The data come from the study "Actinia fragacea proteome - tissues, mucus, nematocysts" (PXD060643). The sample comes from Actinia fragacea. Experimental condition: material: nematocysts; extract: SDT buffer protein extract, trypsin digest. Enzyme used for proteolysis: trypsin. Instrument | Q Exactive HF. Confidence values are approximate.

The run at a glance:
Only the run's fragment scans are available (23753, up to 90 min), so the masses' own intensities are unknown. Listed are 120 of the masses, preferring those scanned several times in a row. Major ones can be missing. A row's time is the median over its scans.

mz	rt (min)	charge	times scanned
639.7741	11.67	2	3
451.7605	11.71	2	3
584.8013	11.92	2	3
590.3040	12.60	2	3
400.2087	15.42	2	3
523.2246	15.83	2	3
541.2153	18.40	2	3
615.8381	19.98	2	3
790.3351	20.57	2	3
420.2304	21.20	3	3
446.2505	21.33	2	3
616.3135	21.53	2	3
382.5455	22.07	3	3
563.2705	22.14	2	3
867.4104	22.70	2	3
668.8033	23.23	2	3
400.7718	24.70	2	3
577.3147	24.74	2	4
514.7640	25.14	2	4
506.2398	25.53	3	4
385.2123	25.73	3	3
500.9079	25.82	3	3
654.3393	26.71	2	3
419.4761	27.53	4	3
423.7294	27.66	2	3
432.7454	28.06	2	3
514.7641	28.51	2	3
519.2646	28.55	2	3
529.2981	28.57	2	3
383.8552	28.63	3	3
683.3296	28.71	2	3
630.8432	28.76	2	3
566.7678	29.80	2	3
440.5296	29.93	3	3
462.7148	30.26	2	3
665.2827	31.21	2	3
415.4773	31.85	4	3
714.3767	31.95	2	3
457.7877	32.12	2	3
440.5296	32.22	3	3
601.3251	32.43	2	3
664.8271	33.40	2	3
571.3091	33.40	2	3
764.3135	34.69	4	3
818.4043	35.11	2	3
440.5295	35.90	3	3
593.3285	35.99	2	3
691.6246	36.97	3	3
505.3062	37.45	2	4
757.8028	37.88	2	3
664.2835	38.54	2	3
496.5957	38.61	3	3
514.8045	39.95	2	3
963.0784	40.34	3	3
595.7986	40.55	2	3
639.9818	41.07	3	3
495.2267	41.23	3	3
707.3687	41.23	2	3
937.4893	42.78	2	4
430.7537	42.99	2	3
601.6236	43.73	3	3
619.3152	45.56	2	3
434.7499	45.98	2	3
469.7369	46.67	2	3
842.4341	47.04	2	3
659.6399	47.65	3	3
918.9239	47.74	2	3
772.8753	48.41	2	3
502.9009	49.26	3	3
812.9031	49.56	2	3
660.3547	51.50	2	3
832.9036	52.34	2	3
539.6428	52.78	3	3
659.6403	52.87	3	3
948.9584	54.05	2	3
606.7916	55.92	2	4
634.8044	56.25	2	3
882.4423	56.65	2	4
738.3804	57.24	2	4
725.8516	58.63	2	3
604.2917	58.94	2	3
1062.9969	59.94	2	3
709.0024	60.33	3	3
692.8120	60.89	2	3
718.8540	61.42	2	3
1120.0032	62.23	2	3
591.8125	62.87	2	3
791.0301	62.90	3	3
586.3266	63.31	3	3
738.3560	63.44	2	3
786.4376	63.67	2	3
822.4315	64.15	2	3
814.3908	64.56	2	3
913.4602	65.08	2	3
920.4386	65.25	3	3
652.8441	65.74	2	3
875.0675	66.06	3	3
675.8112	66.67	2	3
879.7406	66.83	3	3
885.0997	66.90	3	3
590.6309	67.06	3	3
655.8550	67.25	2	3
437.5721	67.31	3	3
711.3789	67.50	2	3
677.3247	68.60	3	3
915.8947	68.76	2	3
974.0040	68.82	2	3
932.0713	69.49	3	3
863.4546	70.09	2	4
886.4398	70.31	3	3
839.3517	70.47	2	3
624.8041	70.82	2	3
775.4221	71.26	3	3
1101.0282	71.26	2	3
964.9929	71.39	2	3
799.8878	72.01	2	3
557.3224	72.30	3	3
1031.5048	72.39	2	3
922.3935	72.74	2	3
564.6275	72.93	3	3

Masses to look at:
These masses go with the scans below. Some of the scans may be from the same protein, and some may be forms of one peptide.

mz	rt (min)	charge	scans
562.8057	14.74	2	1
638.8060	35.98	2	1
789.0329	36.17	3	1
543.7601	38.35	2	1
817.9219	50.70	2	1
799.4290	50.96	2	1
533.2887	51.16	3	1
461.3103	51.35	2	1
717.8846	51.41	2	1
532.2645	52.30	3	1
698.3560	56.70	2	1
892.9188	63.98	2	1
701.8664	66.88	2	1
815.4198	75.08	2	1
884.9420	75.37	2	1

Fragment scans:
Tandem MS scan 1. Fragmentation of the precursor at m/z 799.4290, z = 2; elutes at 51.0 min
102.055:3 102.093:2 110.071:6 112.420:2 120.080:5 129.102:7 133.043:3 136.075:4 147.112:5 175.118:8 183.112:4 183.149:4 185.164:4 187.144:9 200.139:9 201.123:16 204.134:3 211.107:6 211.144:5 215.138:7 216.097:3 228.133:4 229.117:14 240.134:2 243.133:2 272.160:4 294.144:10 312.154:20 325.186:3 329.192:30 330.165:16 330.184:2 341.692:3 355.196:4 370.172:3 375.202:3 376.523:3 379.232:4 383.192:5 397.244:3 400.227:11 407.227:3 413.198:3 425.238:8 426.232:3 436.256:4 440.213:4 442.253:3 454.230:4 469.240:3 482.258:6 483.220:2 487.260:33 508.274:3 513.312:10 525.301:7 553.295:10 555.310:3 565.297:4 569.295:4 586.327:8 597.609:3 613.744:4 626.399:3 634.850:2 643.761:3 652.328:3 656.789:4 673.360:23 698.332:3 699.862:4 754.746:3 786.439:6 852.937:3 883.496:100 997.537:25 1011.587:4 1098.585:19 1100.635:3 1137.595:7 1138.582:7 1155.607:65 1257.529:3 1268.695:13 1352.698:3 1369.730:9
Sequences that fit:
1. EVTLGTNPISVSAPGR (99%)
Peak identities: y9 = 883.50; y12 = 1155.61; y5 = 487.26; y3 = 329.19; y10 = 997.54; y7 = 673.36; b3-H2O = 312.15; y11 = 1098.59; a2 = 201.12; b3 = 330.17; b2 = 229.12; y13 = 1268.70; y4 = 400.23; TL-CO internal = 187.14; y14 = 1369.73; y6 = 586.33; y1 = 175.12; b4-H2O = 425.24; y12-H2O = 1137.60; y12-NH3 = 1138.58; TL internal = 215.14; b5-H2O = 482.26; y8 = 786.44; b2-H2O = 211.11; PI internal = 211.14; PI-CO internal = 183.15; VSAP internal = 355.20; TLG internal = 272.16; PISV internal = 397.24; y9++ = 442.25; TNPI internal = 426.23; NPI internal = 325.19; PISVSA internal = 555.31; TN internal = 216.10; b7-NH3 = 698.33; a1 = 102.06; GTNP internal = 370.17; y13++ = 634.85

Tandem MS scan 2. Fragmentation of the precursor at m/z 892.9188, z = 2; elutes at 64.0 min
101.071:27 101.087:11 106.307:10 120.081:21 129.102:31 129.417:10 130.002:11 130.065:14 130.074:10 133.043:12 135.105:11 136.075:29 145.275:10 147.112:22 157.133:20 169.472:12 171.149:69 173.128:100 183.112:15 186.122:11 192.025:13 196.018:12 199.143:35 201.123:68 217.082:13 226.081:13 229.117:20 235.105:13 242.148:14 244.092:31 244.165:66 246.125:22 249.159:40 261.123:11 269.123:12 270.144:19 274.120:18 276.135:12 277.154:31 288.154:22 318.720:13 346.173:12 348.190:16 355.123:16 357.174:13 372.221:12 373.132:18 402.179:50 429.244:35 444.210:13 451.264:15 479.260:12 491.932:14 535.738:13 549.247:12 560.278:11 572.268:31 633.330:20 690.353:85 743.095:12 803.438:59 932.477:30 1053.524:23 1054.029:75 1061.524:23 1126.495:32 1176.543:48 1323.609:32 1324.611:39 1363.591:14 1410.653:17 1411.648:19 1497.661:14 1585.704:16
Sequences that fit:
1. SLSSSFDEELGGFGGAPK (99%)
Peak identities: a2 = 173.13; y8 = 690.35; b2 = 201.12; y2 = 244.17; y9 = 803.44; y12 = 1176.54; y13 isotope = 1324.61; y5 = 429.24; y13 = 1323.61; y1-H2O = 129.10; y10 = 932.48; y11 = 1061.52; b3 = 288.15; y1 = 147.11; imm. F = 120.08; y7 = 633.33; y14 isotope = 1411.65; b3-H2O = 270.14; y14 = 1410.65; b2-H2O = 183.11; y15 = 1497.66; b5-H2O = 444.21; b4-H2O = 357.17; SF internal = 235.11; y4 = 372.22

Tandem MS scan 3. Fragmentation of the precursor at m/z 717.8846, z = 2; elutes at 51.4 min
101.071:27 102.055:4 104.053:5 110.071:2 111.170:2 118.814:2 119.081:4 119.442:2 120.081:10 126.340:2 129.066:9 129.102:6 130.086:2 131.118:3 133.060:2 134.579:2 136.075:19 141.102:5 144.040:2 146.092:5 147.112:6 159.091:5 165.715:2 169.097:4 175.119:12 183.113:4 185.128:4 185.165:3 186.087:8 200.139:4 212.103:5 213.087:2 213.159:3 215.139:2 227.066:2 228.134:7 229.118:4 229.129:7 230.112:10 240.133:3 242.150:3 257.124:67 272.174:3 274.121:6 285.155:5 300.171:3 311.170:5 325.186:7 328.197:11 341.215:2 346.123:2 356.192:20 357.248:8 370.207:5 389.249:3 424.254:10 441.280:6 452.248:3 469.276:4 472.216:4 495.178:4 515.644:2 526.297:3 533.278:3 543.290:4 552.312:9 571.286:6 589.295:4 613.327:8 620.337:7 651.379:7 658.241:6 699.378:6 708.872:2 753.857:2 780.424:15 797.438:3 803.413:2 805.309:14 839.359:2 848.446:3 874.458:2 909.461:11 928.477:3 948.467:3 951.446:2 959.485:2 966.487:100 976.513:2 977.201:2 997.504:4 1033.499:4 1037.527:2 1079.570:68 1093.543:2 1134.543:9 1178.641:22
Sequences that fit:
1. AGQVLGEEVYTLR (99%)
Peak identities: y8 = 966.49; y9 = 1079.57; b3 = 257.12; a2 = 101.07; y10 = 1178.64; b4 = 356.19; imm. Y = 136.08; y6 = 780.42; y1 = 175.12; y7 = 909.46; a4 = 328.20; b2 = 129.07; y4 = 552.31; GQ internal = 186.09; y5 = 651.38; QV internal = 228.13; a3 = 229.13; a5 = 441.28; GQV internal = 285.16; b5 = 469.28; QV-CO internal = 200.14; EV internal = 229.12; imm. E = 102.06; VL internal = 213.16; VL-CO internal = 185.17; b6 = 526.30; y3 = 389.25; y8-H2O = 948.47; b5-NH3 = 452.25; TL internal = 215.14; QVL internal = 341.22; precursor-H2O++ = 708.87

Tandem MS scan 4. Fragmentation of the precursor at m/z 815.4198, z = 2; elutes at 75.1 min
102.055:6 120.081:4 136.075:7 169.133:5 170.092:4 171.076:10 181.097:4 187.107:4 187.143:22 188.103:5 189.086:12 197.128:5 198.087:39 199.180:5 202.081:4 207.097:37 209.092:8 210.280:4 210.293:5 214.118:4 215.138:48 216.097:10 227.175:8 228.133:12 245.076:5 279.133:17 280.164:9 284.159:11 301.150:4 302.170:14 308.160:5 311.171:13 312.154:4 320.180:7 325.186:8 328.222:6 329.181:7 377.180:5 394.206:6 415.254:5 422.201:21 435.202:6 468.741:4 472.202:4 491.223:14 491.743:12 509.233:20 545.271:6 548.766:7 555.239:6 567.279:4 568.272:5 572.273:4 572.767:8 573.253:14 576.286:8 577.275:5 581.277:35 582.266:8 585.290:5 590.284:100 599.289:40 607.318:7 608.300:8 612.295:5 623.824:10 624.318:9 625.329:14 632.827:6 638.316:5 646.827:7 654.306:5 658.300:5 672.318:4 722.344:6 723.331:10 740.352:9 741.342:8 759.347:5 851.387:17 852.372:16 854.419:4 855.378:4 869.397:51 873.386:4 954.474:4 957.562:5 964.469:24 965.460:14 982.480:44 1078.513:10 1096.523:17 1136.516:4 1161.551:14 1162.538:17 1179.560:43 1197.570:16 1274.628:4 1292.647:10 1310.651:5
Sequences that fit:
1. QPVNSVDELNTLLTS (99%)
Peak identities: b8 = 869.40; b9 = 982.48; b11-H2O = 1179.56; y2 = 207.10; b9-H2O = 964.47; b4-NH3 = 422.20; b5-NH3 = 509.23; b8-H2O = 851.39; b10 = 1096.52; b11 = 1197.57; b8-NH3 = 852.37; b6 = 625.33; y3-H2O = 302.17; b9-NH3 = 965.46; PVN internal = 311.17; y2-H2O = 189.09; b10-H2O = 1078.51; b7-NH3 = 723.33; b12-H2O = 1292.65; b7 = 740.35; b3 = 325.19; b6-NH3 = 608.30; b2-NH3 = 209.09; y3 = 320.18; b6-H2O = 607.32; LNT internal = 329.18; TLL internal = 328.22; imm. E = 102.06; b7-H2O = 722.34; b12 = 1310.65; PVNSVD internal = 612.30; b3-NH3 = 308.16; y4-H2O = 415.25; VNS internal = 301.15; DELN internal = 472.20

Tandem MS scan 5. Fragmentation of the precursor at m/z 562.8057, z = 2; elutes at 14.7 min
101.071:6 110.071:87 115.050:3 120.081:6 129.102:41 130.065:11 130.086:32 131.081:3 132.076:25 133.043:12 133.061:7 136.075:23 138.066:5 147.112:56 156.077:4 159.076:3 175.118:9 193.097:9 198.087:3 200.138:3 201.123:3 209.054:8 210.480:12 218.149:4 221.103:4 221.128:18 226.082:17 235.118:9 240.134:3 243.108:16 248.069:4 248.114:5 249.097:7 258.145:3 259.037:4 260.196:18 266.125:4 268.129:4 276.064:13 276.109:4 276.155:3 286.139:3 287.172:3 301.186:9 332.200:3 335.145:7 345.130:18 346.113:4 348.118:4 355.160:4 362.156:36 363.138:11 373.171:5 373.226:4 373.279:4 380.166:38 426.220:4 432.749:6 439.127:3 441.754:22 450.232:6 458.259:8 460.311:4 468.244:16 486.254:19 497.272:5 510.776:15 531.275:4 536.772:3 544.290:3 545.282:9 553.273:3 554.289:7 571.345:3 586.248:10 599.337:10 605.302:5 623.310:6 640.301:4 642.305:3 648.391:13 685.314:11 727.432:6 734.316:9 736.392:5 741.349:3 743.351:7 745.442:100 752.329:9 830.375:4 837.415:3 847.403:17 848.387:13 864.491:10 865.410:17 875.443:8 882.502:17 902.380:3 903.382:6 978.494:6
Sequences that fit:
1. NQHPSTSLIK (99%)
Peak identities: y7 = 745.44; imm. H = 110.07; y1 = 147.11; y1-H2O = 129.10; b3 = 380.17; b3-H2O = 362.16; y1-NH3 = 130.09; y8++ = 441.75; PSTSL internal = 486.25; y2 = 260.20; b2-NH3 = 226.08; y8 = 882.50; b8-H2O = 847.40; b8 = 865.41; b2 = 243.11; b8-NH3 = 848.39; y6 = 648.39; b3-NH3 = 363.14; y8-H2O = 864.49; PSTSLI internal = 599.34; HP internal = 235.12; b7 = 752.33; b7-H2O = 734.32; precursor-NH3++ = 554.29; imm. Q = 101.07; y7-H2O = 727.43; y8-H2O++ = 432.75; b9 = 978.49; y9-NH3++ = 497.27; PSTS internal = 373.17; QH internal = 266.13; y4 = 460.31; y3 = 373.28; y7++ = 373.23; PST-H2O internal = 268.13; SL internal = 201.12; a8 = 837.42; PST internal = 286.14

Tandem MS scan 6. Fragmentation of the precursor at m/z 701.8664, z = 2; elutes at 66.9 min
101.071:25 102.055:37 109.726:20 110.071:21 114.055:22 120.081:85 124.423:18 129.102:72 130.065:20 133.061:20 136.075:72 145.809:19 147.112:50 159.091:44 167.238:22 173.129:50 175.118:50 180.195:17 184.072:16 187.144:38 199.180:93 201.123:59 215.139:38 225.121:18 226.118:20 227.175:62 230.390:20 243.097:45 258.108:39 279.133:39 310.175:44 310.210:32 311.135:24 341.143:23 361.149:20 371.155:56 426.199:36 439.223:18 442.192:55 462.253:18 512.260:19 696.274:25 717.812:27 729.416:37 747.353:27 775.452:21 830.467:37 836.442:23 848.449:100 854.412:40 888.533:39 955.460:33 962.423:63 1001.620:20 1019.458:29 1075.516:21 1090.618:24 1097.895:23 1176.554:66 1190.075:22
Sequences that fit:
1. LLTLSC(+57.02)LYEYK (90%)
Peak identities: a2 = 199.18; y1-H2O = 129.10; imm. Y = 136.08; y9 = 1176.55; y7 = 962.42; b2 = 227.18; y1 = 147.11; y2 = 310.18; imm. E = 102.06; b3-H2O = 310.21; y8 = 1075.52; y3 = 439.22

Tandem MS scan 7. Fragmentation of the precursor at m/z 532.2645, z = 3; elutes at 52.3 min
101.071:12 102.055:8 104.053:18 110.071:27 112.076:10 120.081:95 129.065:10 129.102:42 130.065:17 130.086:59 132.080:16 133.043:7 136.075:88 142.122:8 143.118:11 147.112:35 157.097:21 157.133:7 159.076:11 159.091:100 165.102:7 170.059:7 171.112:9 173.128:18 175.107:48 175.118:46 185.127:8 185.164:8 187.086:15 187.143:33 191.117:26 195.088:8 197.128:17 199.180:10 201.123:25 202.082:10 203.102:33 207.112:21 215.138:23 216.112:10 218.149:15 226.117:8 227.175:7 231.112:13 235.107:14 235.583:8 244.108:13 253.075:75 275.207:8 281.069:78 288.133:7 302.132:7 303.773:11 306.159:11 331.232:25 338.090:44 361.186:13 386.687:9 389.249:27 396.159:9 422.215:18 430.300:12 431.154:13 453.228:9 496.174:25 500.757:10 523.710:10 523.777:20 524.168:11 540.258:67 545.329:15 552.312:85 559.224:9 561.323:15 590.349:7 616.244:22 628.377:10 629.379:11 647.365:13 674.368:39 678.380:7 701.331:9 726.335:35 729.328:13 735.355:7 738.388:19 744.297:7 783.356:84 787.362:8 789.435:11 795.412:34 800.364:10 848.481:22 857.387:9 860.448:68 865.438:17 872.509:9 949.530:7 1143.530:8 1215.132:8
Sequences that fit:
1. GSNHYGIAGWYTLR (99%)
Peak identities: imm. W = 159.09; imm. Y = 136.08; y4 = 552.31; y1 = 175.12; y6 = 795.41; imm. H = 110.07; y3 = 389.25; b6 = 616.24; y5 = 738.39; b7 = 729.33; y5-NH3++ = 361.19; b8 = 800.36; b5 = 559.22; a7 = 701.33; b9 = 857.39; b4 = 396.16

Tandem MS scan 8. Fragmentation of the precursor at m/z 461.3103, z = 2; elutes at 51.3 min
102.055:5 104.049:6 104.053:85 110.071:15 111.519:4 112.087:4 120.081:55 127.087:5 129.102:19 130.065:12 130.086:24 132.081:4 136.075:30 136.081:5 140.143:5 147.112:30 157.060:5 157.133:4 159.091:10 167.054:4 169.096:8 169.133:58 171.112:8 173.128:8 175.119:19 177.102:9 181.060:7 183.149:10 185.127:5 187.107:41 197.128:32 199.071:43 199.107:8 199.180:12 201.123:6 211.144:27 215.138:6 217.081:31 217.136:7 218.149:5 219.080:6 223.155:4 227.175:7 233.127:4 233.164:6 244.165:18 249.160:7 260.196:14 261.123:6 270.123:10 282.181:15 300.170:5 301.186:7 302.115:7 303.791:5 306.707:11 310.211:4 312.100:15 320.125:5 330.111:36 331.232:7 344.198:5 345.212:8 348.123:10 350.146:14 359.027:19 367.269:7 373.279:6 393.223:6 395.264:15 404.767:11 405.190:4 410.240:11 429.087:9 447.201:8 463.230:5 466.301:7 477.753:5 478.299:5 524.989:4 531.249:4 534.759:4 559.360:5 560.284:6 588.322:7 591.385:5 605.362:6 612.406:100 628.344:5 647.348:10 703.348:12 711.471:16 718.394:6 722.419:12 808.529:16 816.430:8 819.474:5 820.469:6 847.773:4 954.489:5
Sequences that fit:
1. IPVPALIAK (50%)
2. LPVPALIAK (50%)
Peak identities, assuming the first: y6 = 612.41; y1 = 147.11; b2 = 211.14; y1-NH3 = 130.09; y1-H2O = 129.10; y8 = 808.53; y7 = 711.47; PAL internal = 282.18; PALI internal = 395.26; y6++ = 306.71; y8++ = 404.77; a2 = 183.15; PALIA internal = 466.30; y3 = 331.23; y2-NH3 = 201.12; b5 = 478.30; y2 = 218.15; b6 = 591.39; b3 = 310.21

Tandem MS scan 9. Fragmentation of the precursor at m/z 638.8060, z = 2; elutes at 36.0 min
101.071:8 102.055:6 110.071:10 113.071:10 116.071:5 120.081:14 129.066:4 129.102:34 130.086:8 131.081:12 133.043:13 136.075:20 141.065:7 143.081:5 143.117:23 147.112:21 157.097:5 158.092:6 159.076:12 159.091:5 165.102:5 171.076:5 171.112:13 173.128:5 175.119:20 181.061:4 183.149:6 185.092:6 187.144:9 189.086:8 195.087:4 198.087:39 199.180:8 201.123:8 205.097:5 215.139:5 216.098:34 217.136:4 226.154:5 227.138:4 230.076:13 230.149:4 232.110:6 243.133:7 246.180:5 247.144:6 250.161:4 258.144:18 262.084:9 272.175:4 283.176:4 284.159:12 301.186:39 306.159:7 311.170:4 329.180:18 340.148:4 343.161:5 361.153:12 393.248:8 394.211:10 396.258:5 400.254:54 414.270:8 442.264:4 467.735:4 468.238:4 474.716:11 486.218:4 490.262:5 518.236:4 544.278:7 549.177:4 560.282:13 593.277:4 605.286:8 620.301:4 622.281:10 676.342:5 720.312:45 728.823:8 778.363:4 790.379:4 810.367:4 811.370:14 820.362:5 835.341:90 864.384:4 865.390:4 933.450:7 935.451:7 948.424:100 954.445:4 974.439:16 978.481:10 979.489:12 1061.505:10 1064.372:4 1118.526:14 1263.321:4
Sequences that fit:
1. ASGLLDC(+57.02)C(+57.02)PGVK (70%)
2. ASGLIDC(+57.02)C(+57.02)PGVK (30%)
Peak identities, assuming the first: y8 = 948.42; y7 = 835.34; y4 = 400.25; y6 = 720.31; b3-H2O = 198.09; a4 = 301.19; y1-H2O = 129.10; b3 = 216.10; GL-CO internal = 143.12; y1 = 147.11; SGL internal = 258.14; b4 = 329.18; y10 = 1118.53; imm. C(cam) = 133.04; y5 = 560.28; GL internal = 171.11; a2 = 131.08; b2 = 159.08; y8++ = 474.72; y9 = 1061.51; a5 = 414.27; y1-NH3 = 130.09; b2-H2O = 141.07; y2 = 246.18; GV internal = 157.10; LDC(+57.02)C(+57.02) internal = 549.18; b4-H2O = 311.17; b5 = 442.26

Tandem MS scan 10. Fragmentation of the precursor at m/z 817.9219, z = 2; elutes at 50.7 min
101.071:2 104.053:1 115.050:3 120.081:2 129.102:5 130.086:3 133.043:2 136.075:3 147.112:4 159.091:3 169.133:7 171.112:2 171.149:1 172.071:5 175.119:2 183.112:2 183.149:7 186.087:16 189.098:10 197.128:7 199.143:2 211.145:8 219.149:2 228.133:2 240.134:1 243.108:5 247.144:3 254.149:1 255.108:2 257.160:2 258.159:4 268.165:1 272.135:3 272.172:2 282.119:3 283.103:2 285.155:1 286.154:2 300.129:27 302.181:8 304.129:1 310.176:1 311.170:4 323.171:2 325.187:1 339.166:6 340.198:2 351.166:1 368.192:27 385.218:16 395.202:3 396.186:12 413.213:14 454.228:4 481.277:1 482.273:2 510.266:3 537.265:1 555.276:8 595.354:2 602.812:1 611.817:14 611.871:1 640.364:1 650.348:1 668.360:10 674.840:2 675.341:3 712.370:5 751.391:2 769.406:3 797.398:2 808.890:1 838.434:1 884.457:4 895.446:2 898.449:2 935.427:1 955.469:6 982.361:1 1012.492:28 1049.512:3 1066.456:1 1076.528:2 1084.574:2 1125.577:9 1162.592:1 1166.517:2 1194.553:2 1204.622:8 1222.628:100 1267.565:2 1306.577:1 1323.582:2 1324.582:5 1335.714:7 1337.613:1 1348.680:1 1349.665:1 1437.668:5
Sequences that fit:
1. GGGQLPLGGTELTSGYK (99%)
Peak identities: y12 = 1222.63; y10 = 1012.49; b4 = 300.13; a5 = 385.22; GQ internal = 186.09; y12++ = 611.82; b5 = 413.21; b5-NH3 = 396.19; y6 = 668.36; y11 = 1125.58; y5 = 555.28; y12-H2O = 1204.62; LP internal = 211.15; y13 = 1335.71; LP-CO internal = 183.15; y9 = 955.47; GGQ internal = 243.11; b3 = 172.07; y1-H2O = 129.10; y1 = 147.11; y4 = 454.23; b4-H2O = 282.12; imm. Y = 136.08; b5-H2O = 395.20; a4 = 272.14; b2 = 115.05; b6 = 510.27; y1-NH3 = 130.09; y8 = 898.45; imm. Q = 101.07; LG internal = 171.11; b4-NH3 = 283.10; y7 = 797.40; a6 = 482.27; LGG internal = 228.13; y2 = 310.18; PLG internal = 268.17; y5-H2O = 537.27; PLGG internal = 325.19; b10 = 838.43; y12-H2O++ = 602.81; y6-H2O = 650.35

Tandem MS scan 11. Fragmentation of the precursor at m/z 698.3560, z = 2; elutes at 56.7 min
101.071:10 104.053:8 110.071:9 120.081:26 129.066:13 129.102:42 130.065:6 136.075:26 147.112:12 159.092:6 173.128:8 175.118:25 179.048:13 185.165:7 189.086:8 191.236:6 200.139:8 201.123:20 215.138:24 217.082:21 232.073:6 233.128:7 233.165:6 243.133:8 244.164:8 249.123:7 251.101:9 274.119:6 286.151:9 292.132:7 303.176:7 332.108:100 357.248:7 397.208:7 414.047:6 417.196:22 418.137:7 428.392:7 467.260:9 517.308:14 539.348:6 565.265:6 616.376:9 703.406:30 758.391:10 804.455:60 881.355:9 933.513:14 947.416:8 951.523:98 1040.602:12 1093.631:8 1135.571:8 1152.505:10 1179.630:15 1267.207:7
Sequences that fit:
1. TDDIFTSVTIQR (90%)
Peak identities: b3 = 332.11; y8 = 951.52; y7 = 804.46; y6 = 703.41; imm. F = 120.08; y1 = 175.12; TI internal = 215.14; b2 = 217.08; VT internal = 201.12; y10 = 1179.63; y8-H2O = 933.51; y4 = 517.31; imm. Q = 101.07; y5 = 616.38; y8-H2O++ = 467.26; y2-NH3 = 286.15; VT-CO internal = 173.13; a2 = 189.09; FT internal = 249.12; y2 = 303.18

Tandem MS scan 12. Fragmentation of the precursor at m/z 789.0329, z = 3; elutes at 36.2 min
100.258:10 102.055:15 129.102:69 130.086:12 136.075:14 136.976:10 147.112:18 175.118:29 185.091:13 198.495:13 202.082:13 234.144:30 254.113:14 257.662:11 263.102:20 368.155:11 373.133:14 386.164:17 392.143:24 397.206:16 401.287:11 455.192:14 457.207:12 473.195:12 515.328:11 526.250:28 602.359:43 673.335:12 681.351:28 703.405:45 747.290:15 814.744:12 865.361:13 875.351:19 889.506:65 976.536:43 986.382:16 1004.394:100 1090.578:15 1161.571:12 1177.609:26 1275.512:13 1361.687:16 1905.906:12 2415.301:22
Sequences that fit:
1. MKDEQDGAEPSSNSVSTSNLLR (98%)
Peak identities: b9 = 1004.39; y8 = 889.51; y6 = 703.41; y5 = 602.36; y9 = 976.54; y1 = 175.12; y13++ = 681.35; y11 = 1177.61; b8 = 875.35; PSSN internal = 386.16; b9-H2O = 986.38; y13 = 1361.69; imm. E = 102.06; b6 = 747.29; y10 = 1090.58; DEQ internal = 373.13; SN internal = 202.08; b12 = 1275.51; PS internal = 185.09; PSSNS internal = 473.20; y4 = 515.33; y3 = 401.29

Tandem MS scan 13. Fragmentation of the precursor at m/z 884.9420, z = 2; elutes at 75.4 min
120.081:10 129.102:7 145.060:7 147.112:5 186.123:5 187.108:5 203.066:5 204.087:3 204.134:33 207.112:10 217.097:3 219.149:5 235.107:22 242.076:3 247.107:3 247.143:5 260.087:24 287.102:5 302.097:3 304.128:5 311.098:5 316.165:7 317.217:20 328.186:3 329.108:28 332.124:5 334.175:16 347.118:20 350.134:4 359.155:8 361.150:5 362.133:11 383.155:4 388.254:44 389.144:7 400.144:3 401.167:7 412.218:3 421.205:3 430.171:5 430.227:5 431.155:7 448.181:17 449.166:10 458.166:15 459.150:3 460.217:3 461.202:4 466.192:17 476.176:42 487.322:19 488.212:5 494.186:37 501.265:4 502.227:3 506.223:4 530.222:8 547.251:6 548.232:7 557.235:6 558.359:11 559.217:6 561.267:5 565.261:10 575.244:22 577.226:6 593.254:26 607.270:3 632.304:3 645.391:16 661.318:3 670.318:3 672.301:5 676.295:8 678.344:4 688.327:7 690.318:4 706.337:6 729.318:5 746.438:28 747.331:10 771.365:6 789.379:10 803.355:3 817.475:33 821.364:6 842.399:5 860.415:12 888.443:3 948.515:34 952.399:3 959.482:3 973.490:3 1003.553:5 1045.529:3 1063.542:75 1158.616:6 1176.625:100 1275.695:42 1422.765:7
Sequences that fit:
1. SGDSFVLDMATSAVALGK (99%)
Peak identities: y12 = 1176.63; y11 = 1063.54; y4 = 388.25; y13 = 1275.70; b5-H2O = 476.18; b5 = 494.19; y10 = 948.52; y9 = 817.48; y2 = 204.13; y8 = 746.44; b4-H2O = 329.11; b6 = 593.25; b3 = 260.09; SF internal = 235.11; b6-H2O = 575.24; b4 = 347.12; y3 = 317.22; y5 = 487.32; a5 = 466.19; y7 = 645.39; SFV internal = 334.18; y6 = 558.36; a6 = 565.26; SF-CO internal = 207.11; imm. F = 120.08; y14 = 1422.77; b7-H2O = 688.33; b2 = 145.06; y1-H2O = 129.10; SFV-H2O internal = 316.17; b7 = 706.34; b8 = 821.36; y12-H2O = 1158.62; y1 = 147.11; y2-NH3 = 187.11; DSF-H2O internal = 332.12; FV-CO internal = 219.15; y2-H2O = 186.12; FV internal = 247.14; DS internal = 203.07; a7 = 678.34; DSF internal = 350.13; b3-H2O = 242.08; y11-H2O = 1045.53; VLD internal = 328.19; SF-H2O internal = 217.10; b8-H2O = 803.36; b9 = 952.40

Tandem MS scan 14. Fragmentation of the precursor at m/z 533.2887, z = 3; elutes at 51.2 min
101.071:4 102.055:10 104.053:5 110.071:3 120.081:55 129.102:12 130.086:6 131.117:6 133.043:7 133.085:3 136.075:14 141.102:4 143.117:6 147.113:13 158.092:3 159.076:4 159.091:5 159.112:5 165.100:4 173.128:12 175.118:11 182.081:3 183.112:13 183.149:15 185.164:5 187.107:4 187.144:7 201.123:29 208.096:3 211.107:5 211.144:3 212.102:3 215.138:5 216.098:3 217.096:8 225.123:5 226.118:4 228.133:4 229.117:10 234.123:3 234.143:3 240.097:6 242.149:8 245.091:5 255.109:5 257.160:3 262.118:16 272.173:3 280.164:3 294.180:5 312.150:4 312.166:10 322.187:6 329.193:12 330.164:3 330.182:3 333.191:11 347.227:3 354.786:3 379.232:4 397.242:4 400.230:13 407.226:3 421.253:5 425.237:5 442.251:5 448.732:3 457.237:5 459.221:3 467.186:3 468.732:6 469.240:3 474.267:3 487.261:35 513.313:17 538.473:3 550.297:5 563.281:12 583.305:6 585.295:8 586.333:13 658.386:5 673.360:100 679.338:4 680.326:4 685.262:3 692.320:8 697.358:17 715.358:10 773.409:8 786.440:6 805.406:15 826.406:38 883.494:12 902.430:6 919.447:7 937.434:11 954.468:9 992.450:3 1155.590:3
Same neutral mass as scan 1, in a different charge state and at about the same time. Shared peaks include that scan's y4, y5, y6, y7, y8, y9, y9++ and y12.
Sequences that fit:
1. EVTLGTNPISVSAPGR (99%)
Peak identities: y7 = 673.36; y5 = 487.26; a2 = 201.12; b7-H2O = 697.36; y6 = 586.33; y4 = 400.23; y9 = 883.49; y3 = 329.19; y1 = 175.12; b2 = 229.12; y3-NH3 = 312.17; b7 = 715.36; a1 = 102.06; b6-H2O = 583.31; y8 = 786.44; y9++ = 442.25; b4-H2O = 425.24; b2-H2O = 211.11; APG internal = 226.12; b3-H2O = 312.15; y3++ = 165.10; PISV internal = 397.24; y12 = 1155.59; y1-NH3 = 158.09; b3 = 330.16

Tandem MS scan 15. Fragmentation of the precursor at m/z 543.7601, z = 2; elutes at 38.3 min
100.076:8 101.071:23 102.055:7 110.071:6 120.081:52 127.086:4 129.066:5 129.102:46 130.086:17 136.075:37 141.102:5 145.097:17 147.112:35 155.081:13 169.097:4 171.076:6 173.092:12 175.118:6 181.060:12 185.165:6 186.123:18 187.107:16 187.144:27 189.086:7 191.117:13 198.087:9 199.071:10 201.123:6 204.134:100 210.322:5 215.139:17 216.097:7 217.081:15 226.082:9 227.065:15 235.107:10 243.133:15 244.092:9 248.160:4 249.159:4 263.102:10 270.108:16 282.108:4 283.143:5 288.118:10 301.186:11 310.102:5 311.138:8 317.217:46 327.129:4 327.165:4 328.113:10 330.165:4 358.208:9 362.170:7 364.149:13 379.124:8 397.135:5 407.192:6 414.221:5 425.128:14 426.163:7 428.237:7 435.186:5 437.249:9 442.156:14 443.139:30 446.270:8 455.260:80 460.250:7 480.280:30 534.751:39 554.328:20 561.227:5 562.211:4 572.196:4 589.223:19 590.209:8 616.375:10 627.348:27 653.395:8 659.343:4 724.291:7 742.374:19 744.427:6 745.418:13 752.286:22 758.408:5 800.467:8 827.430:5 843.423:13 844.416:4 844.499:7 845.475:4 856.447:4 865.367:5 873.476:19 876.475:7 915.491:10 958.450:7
Sequences that fit:
1. QDTDFYLGK (99%)
Peak identities: y2 = 204.13; imm. F = 120.08; y3 = 317.22; y1-H2O = 129.10; precursor-H2O++ = 534.75; imm. Y = 136.08; y1 = 147.11; y4 = 480.28; b4-NH3 = 443.14; y5 = 627.35; a1 = 101.07; b6-H2O = 752.29; y6 = 742.37; b5-H2O = 589.22; y2-H2O = 186.12; y1-NH3 = 130.09; y2-NH3 = 187.11; DT internal = 217.08; b2-NH3 = 227.07; b4-H2O = 442.16; y7 = 843.42; TDF internal = 364.15; DF-CO internal = 235.11; DT-H2O internal = 199.07; DF internal = 263.10; b3-NH3 = 328.11; b2-H2O = 226.08; b2 = 244.09; FY internal = 311.14; b5-NH3 = 590.21; y8 = 958.45; a2 = 216.10; DT-CO internal = 189.09; DFY internal = 426.16; FY-CO internal = 283.14; b7-H2O = 865.37; b3-H2O = 327.13

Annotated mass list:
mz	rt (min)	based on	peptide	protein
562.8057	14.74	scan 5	NQHPSTSLIK	Large ribosomal subunit protein eL33 (A0A6P8HJL8)
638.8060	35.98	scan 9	ASGLLDC(+57.02)C(+57.02)PGVK (I or L uncertain)	Uncharacterized protein LOC116289226 isoform X1 (A0A6P8H6F5)
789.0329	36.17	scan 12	MKDEQDGAEPSSNSVSTSNLLR	Spermatogenesis-associated protein 20-like (A0A6P8IKZ6)
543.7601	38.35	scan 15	QDTDFYLGK	Large ribosomal subunit protein eL33 (A0A6P8HJL8)
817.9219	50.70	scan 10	GGGQLPLGGTELTSGYK	Uncharacterized protein LOC116291913 (A0A6P8HGN3)
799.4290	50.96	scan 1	EVTLGTNPISVSAPGR	Uncharacterized protein LOC116291913 (A0A6P8HGN3)
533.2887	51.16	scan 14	EVTLGTNPISVSAPGR	Uncharacterized protein LOC116291913 (A0A6P8HGN3)
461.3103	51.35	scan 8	IPVPALIAK (I or L uncertain)	Uncharacterized protein LOC116289226 isoform X1 (A0A6P8H6F5)
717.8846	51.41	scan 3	AGQVLGEEVYTLR	Spermatogenesis-associated protein 20-like (A0A6P8IKZ6)
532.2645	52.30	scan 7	GSNHYGIAGWYTLR	Uncharacterized protein LOC116291913 (A0A6P8HGN3)
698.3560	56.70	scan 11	TDDIFTSVTIQR	Uncharacterized protein LOC116289226 isoform X1 (A0A6P8H6F5)
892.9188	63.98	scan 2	SLSSSFDEELGGFGGAPK	Spermatogenesis-associated protein 20-like (A0A6P8IKZ6)
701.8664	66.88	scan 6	LLTLSC(+57.02)LYEYK	Uncharacterized protein LOC116289226 isoform X1 (A0A6P8H6F5)
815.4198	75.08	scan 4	QPVNSVDELNTLLTS	Spermatogenesis-associated protein 20-like (A0A6P8IKZ6)
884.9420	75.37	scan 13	SGDSFVLDMATSAVALGK	Uncharacterized protein LOC116291913 (A0A6P8HGN3)

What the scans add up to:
- Scans 1, 7, 10, 13 and 14: 4 peptides of Uncharacterized protein LOC116291913 (LOC116291913, A0A6P8HGN3, Actinia tenebrosa). These scans cover residues 143-156, 181-214 and 248-264 of its 388 residues.
- Scans 2, 3, 4 and 12: 4 peptides of Spermatogenesis-associated protein 20-like (LOC116302051, A0A6P8IKZ6, Actinia tenebrosa). These scans cover residues 253-270, 524-536, 638-659 and 775-789 of its 789 residues.
- Scans 5 and 15: 2 peptides of Large ribosomal subunit protein eL33 (LOC116289970, A0A6P8HJL8, Actinia tenebrosa). These scans cover residues 22-31 and 39-47 of its 113 residues.
- Scans 6, 8, 9 and 11: 4 peptides of Uncharacterized protein LOC116289226 isoform X1 (LOC116289226, A0A6P8H6F5, Actinia tenebrosa). These scans cover residues 776-787, 967-975, 1150-1161 and 1240-1250 of its 1442 residues.